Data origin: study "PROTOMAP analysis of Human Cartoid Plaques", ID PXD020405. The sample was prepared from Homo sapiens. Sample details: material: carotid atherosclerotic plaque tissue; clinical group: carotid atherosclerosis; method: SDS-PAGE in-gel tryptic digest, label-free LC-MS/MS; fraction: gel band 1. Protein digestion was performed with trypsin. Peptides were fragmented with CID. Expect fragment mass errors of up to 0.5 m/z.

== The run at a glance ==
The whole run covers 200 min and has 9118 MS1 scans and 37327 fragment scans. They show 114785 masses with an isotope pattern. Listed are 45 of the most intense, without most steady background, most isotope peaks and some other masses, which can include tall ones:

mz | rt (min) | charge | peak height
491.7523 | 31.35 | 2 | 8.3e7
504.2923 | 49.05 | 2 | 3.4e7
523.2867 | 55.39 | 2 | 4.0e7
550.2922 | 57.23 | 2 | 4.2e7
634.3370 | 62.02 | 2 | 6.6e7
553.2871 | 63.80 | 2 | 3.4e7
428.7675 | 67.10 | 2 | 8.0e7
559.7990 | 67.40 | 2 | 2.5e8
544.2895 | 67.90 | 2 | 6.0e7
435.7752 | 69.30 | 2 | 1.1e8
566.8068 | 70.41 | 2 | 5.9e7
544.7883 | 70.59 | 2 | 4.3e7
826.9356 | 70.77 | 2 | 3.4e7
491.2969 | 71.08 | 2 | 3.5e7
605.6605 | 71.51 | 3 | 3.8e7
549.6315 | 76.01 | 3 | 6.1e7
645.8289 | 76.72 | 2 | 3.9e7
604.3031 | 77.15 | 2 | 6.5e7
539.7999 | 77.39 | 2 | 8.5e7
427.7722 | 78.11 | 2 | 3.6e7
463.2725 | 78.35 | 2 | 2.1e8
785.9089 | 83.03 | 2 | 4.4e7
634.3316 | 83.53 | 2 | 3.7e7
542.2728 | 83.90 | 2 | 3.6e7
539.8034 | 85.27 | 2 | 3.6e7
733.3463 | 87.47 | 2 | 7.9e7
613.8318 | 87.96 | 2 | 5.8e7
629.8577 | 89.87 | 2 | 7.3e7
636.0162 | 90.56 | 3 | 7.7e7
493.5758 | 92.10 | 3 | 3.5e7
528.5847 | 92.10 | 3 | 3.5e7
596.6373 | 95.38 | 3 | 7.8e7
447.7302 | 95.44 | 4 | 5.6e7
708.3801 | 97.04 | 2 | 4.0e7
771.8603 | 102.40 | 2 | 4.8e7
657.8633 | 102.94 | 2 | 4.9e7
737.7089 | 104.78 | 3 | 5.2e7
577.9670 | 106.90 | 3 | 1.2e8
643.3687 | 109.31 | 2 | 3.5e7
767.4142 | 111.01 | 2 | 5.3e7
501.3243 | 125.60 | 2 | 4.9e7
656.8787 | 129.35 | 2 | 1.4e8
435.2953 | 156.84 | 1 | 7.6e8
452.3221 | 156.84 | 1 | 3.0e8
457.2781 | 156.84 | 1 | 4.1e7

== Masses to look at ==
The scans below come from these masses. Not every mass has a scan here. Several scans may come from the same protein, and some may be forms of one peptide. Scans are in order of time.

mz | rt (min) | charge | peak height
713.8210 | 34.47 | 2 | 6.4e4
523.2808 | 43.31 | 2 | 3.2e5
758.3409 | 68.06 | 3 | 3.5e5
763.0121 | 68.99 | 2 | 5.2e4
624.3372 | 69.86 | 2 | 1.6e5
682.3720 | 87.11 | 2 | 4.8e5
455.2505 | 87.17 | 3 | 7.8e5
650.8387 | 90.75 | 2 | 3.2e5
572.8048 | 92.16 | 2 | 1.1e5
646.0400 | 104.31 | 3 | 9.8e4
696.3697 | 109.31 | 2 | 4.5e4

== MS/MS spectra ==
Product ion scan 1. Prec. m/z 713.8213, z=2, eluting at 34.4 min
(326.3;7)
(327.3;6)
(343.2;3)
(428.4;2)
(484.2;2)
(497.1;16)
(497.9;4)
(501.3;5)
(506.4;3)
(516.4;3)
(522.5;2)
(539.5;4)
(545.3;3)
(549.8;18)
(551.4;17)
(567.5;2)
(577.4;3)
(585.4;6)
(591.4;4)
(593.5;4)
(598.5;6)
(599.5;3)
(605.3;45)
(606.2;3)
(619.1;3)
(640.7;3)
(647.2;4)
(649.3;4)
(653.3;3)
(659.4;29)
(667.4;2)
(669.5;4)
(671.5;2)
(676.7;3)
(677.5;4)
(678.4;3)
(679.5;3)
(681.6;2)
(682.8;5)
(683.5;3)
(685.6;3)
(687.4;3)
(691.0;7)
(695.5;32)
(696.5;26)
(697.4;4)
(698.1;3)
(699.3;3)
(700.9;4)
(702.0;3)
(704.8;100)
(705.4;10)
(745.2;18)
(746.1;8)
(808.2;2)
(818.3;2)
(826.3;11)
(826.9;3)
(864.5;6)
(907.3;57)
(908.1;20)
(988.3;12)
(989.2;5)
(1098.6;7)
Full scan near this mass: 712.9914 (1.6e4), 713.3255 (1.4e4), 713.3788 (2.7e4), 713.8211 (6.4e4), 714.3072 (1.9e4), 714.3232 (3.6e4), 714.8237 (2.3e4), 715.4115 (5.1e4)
Likeliest peptide: EQAPHC(+57.02)IC(+71.04)ANGR [0.70]
From: Alpha-2-macroglobulin (A2M, P01023), if the peptide is right
Ions assigned: 591.4: y5, 864.5: y7, 1098.6: y9, 549.8: y9 2+, 687.4: y6-NH3, 545.3: b5-H2O, 704.8: prec-H2O 2+

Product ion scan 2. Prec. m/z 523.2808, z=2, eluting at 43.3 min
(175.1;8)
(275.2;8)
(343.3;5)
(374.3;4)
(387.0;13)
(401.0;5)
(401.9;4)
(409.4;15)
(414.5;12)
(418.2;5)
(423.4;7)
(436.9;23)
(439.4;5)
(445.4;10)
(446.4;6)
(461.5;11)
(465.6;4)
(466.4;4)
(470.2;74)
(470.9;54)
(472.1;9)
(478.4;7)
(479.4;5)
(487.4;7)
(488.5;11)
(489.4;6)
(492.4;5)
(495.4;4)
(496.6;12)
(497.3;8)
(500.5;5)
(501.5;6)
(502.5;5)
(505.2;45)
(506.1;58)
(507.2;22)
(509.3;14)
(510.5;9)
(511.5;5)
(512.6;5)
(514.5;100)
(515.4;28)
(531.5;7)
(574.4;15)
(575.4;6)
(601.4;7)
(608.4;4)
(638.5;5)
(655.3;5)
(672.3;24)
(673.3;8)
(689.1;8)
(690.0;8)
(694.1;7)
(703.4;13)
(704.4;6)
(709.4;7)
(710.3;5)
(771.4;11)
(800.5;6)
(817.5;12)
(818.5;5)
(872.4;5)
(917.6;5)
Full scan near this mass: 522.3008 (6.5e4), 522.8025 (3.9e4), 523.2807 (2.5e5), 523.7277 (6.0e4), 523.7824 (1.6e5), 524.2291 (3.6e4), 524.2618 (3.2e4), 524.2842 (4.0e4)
Likeliest peptide: (+27.99)-SLNEEAVKK [0.85]
From: Alpha-2-macroglobulin (A2M, P01023)
Ions assigned: 275.2: y2, 374.3: y3, 445.4: y4, 574.4: y5, 703.4: y6, 817.5: y7, 409.4: y7 2+, 343.3: b3, 601.4: b5, 672.3: b6, 771.4: b7, 800.5: y7-NH3, 655.3: b6-NH3, 514.5: prec-H2O 2+, 575.4: y5 isotope, 673.3: b6 isotope, 704.4: y6 isotope, 818.5: y7 isotope

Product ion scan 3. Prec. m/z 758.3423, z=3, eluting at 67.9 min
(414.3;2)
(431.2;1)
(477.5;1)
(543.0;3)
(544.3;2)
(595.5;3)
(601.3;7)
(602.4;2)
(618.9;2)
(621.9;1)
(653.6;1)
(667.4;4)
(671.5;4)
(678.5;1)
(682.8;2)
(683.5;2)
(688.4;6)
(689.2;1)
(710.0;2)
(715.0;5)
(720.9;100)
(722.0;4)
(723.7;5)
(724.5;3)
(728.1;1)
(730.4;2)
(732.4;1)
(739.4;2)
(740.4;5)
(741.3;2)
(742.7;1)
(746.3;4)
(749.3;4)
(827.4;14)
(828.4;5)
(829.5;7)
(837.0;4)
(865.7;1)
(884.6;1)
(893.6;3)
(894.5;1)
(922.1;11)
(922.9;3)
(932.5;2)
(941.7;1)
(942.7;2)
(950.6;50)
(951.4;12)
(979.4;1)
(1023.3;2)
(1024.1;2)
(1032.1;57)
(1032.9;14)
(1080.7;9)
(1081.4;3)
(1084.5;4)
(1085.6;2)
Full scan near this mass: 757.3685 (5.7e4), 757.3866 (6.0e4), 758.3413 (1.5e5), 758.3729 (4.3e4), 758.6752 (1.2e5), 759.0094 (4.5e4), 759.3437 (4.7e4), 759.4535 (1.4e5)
Likeliest peptide: LPYGGQC(+57.02)RPC(+57.02)PC(+57.02)PEGPGSQR [0.99]
From: Laminin subunit beta-2 (LAMB2, P55268)
Ions assigned: 601.3: y6, 827.4: y8, 1084.5: y10, 543.0: y10 2+, 671.5: y12 2+, 749.3: y13 2+, 829.5: y14 2+, 893.6: y15 2+, 922.1: y16 2+, 950.6: y17 2+, 1032.1: y18 2+, 1080.7: y19 2+, 720.9: y19 3+, 595.5: b10 2+, 837.0: b14 2+, 602.4: y6 isotope, 828.4: y8 isotope, 1085.6: y10 isotope

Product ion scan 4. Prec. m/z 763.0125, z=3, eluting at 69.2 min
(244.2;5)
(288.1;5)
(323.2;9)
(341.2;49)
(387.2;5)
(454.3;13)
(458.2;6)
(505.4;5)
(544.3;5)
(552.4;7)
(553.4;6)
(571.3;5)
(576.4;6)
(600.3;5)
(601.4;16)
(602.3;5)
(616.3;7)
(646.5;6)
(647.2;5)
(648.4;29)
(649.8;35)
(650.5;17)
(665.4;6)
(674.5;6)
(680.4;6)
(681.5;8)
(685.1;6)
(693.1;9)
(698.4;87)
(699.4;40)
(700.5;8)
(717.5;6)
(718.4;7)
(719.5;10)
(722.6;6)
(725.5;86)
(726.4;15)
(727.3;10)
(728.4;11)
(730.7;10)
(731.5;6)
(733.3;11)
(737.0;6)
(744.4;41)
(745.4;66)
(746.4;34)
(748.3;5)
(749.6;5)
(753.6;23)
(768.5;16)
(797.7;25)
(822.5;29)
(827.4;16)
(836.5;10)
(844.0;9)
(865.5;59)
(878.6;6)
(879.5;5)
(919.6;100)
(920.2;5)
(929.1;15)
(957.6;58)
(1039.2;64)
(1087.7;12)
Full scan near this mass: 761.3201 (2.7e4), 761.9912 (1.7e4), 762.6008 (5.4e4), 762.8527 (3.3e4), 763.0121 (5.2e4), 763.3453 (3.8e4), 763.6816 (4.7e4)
Against scan 3, this peptide measures about 14.01 Da heavier. Shared peaks include that scan's y6 and y8. Moved by the same mass, divided by the ion's charge: scan 3's b14 2+ to 844.0, y14 2+ to 836.5, y16 2+ to 929.1, y17 2+ to 957.6, y18 2+ to 1039.2.
Likeliest peptide: LPYGGQC(+71.04)RPC(+57.02)PC(+57.02)PEGPGSQR [0.70]
From: Laminin subunit beta-2 (LAMB2, P55268), if the peptide is right
Ions assigned: 544.3: y5, 601.4: y6, 827.4: y8, 836.5: y14 2+, 929.1: y16 2+, 957.6: y17 2+, 1039.2: y18 2+, 693.1: y18 3+, 1087.7: y19 2+, 725.5: y19 3+, 616.3: b6, 730.7: b12 2+, 844.0: b14 2+

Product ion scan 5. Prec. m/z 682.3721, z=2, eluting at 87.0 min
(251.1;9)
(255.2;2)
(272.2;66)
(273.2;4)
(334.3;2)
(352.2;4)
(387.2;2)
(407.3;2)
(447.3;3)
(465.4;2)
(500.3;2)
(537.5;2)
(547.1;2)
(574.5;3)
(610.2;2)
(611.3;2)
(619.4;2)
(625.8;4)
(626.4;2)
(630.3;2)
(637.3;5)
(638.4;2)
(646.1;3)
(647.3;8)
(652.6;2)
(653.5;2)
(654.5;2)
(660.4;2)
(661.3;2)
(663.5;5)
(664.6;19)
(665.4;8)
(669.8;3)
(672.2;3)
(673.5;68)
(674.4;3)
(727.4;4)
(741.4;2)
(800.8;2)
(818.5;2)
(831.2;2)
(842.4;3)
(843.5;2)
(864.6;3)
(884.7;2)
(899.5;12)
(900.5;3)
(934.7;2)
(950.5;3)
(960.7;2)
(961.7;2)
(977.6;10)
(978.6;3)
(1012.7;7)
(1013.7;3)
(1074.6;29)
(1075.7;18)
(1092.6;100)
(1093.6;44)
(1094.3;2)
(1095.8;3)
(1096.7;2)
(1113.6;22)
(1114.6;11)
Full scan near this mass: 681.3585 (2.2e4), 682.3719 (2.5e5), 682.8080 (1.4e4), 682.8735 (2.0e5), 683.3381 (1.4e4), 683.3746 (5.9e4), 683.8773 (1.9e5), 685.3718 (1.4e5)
Likeliest peptide: LHTLGDNLLDPR [0.99]
From: Laminin subunit beta-2 (LAMB2, P55268)
Ions assigned: 272.2: y2, 387.2: y3, 500.3: y4, 727.4: y6, 842.4: y7, 899.5: y8, 1012.7: y9, 1113.6: y10, 625.8: y11 2+, 251.1: b2, 352.2: b3, 637.3: b6, 864.6: b8, 977.6: b9, 1092.6: b10, 334.3: b3-H2O, 447.3: b4-H2O, 619.4: b6-H2O, 1074.6: b10-H2O, 673.5: prec-H2O 2+, 638.4: b6 isotope, 843.5: y7 isotope, 900.5: y8 isotope, 978.6: b9 isotope, 1013.7: y9 isotope, 1075.7: b10-H2O isotope, 1093.6: b10 isotope, 1114.6: y10 isotope

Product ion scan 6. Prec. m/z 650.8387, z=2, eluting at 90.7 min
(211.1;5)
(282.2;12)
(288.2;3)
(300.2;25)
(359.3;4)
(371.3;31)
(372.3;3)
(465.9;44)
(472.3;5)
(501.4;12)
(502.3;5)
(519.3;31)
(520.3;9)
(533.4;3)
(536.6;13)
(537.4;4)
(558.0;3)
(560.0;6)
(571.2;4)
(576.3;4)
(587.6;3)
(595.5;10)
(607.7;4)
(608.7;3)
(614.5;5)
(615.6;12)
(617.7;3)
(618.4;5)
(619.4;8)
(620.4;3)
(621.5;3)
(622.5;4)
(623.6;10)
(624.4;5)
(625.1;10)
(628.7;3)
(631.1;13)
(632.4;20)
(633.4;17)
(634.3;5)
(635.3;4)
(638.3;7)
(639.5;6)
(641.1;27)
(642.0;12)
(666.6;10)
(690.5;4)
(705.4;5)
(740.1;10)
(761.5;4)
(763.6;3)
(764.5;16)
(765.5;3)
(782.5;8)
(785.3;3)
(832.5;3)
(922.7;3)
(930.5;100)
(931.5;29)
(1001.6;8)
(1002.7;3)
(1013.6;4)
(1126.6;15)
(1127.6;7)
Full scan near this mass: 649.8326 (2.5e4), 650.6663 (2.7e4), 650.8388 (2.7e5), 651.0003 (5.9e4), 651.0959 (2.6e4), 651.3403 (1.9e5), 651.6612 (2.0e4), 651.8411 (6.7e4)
Likeliest peptide: (+27.99)-VTAAPQSVC(+57.02)ALR [0.85]
From: Alpha-2-macroglobulin (A2M, P01023)
Ions assigned: 288.2: y2, 359.3: y3, 519.3: y4, 618.4: y5, 705.4: y6, 930.5: y8, 465.9: y8 2+, 1001.6: y9, 501.4: y9 2+, 300.2: b3, 371.3: b4, 782.5: b8, 1013.6: b10, 1126.6: b11, 211.1: b2-H2O, 282.2: b3-H2O, 764.5: b8-H2O, 372.3: b4 isotope, 520.3: y4 isotope, 931.5: y8 isotope, 1002.7: y9 isotope, 1127.6: b11 isotope

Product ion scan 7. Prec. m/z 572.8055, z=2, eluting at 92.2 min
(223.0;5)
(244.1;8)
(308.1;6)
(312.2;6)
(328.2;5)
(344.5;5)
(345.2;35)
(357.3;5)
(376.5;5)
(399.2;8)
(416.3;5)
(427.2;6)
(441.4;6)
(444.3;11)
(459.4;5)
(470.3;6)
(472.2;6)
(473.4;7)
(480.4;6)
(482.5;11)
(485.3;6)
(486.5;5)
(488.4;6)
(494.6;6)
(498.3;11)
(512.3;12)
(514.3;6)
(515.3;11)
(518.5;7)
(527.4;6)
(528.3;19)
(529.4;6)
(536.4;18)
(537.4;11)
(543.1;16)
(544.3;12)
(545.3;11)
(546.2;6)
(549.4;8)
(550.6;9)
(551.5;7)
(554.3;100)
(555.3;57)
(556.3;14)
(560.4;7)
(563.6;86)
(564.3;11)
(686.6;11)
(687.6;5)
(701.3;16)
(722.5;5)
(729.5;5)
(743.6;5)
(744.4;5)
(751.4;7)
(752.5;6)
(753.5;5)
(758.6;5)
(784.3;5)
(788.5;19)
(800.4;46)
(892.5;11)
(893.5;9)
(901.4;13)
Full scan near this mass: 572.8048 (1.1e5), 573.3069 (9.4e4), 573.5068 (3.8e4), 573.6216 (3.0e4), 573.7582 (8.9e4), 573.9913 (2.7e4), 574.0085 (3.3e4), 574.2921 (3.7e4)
Likeliest peptide: (+27.99)-QTVSWAVTPK [0.85]
From: Alpha-2-macroglobulin (A2M, P01023)
Ions assigned: 244.1: y2, 345.2: y3, 444.3: y4, 515.3: y5, 788.5: y7, 357.3: b3, 701.3: b6, 800.4: b7, 901.4: b8, 328.2: y3-NH3, 498.3: y5-NH3, 563.6: prec-H2O 2+

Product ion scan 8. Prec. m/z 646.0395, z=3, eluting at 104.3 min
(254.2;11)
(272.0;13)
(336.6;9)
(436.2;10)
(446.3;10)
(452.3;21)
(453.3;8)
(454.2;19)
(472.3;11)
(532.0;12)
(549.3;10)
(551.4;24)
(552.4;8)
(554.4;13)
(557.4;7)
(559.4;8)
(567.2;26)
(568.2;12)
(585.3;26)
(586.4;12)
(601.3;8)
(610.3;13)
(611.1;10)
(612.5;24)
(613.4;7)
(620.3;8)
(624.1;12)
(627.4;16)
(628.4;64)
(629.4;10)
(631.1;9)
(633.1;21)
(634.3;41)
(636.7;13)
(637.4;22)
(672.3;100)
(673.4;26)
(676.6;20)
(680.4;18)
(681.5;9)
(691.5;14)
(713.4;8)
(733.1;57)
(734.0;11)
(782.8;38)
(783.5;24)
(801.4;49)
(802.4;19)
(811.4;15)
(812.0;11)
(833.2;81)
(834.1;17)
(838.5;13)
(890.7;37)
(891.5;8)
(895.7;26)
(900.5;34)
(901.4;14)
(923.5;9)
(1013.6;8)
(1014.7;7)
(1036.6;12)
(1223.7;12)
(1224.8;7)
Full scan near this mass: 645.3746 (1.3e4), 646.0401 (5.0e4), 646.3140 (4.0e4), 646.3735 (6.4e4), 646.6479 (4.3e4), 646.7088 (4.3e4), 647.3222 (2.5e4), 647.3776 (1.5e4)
Likeliest peptide: (+27.99)-KDTVIKPLLVEPEGLEK [0.85]
From: Alpha-2-macroglobulin (A2M, P01023)
Ions assigned: 446.3: y4, 672.3: y6, 336.6: y6 2+, 801.4: y7, 900.5: y8, 1013.6: y9, 1223.7: y11, 612.5: y11 2+, 676.6: y12 2+, 733.1: y13 2+, 782.8: y14 2+, 833.2: y15 2+, 890.7: y16 2+, 272.0: b2, 472.3: b4, 585.3: b5, 713.4: b6, 923.5: b8, 1036.6: b9, 633.1: b11 2+, 895.7: b16 2+, 783.5: y7-H2O, 254.2: b2-H2O, 454.2: b4-H2O, 559.4: b10-H2O 2+, 624.1: b11-H2O 2+, 586.4: b5 isotope, 673.4: y6 isotope, 802.4: y7 isotope, 901.4: y8 isotope, 1224.8: y11 isotope

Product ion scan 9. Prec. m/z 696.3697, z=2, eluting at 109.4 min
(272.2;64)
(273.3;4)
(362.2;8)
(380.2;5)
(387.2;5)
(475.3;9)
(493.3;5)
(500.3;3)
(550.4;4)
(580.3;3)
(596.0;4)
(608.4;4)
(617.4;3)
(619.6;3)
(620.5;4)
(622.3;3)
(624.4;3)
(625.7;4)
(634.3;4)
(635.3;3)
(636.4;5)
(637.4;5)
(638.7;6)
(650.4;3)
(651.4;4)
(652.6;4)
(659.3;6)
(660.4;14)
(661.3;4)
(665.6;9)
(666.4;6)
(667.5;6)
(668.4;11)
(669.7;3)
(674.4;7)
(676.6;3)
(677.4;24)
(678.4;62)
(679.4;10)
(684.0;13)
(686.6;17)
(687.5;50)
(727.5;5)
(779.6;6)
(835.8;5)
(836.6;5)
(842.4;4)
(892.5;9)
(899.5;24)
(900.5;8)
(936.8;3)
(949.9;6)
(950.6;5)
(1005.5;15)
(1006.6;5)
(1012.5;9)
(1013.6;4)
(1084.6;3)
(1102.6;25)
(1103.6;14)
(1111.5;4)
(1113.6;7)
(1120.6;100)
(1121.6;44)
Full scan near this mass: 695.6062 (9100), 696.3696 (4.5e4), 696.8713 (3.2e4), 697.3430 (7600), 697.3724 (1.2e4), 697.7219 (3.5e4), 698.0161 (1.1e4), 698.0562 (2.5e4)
Compared with scan 5, this peptide measures about 28.00 Da heavier. Recurring here: scan 5's y2, y3, y4, y6, y7, y8, y9 and y10. Shifted by that mass: that scan's b3 to 380.2, b6 to 665.6, b8 to 892.5, b9 to 1005.5, b10 to 1120.6.
Likeliest peptide: (+27.99)-LHTLGDNLLDPR [0.90]
From: Laminin subunit beta-2 (LAMB2, P55268)
Ions assigned: 272.2: y2, 387.2: y3, 500.3: y4, 727.5: y6, 842.4: y7, 899.5: y8, 1012.5: y9, 1113.6: y10, 380.2: b3, 493.3: b4, 550.4: b5, 665.6: b6, 892.5: b8, 1005.5: b9, 1120.6: b10, 362.2: b3-H2O, 475.3: b4-H2O, 1102.6: b10-H2O, 687.5: prec-H2O 2+, 900.5: y8 isotope, 1006.6: b9 isotope, 1013.6: y9 isotope, 1121.6: b10 isotope

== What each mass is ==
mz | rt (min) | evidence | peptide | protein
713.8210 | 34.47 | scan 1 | EQAPHC(+57.02)IC(+71.04)ANGR (uncertain) | A2M, if the peptide is right
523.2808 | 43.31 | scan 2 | (+27.99)-SLNEEAVKK | A2M
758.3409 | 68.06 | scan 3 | LPYGGQC(+57.02)RPC(+57.02)PC(+57.02)PEGPGSQR | LAMB2
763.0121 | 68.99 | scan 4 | LPYGGQC(+71.04)RPC(+57.02)PC(+57.02)PEGPGSQR (uncertain) | LAMB2, if the peptide is right
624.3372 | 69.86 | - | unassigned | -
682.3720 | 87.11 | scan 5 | LHTLGDNLLDPR | LAMB2
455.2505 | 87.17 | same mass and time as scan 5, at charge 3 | LHTLGDNLLDPR | LAMB2
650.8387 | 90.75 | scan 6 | (+27.99)-VTAAPQSVC(+57.02)ALR | A2M
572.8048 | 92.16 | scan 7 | (+27.99)-QTVSWAVTPK | A2M
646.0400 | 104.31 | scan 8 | (+27.99)-KDTVIKPLLVEPEGLEK | A2M
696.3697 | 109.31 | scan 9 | (+27.99)-LHTLGDNLLDPR | LAMB2

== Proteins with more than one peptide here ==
- Scans 2, 6, 7 and 8: 4 peptides of Alpha-2-macroglobulin (A2M, P01023). These scans cover residues 587-598, 854-863, 896-912 and 1169-1177 of its 1474 residues. Scan 1 may belong here too.
- Scans 3, 5 and 9: 2 peptides of Laminin subunit beta-2 (LAMB2, P55268). These scans cover residues 252-263 and 918-937 of its 1798 residues. Scan 4 may belong here too.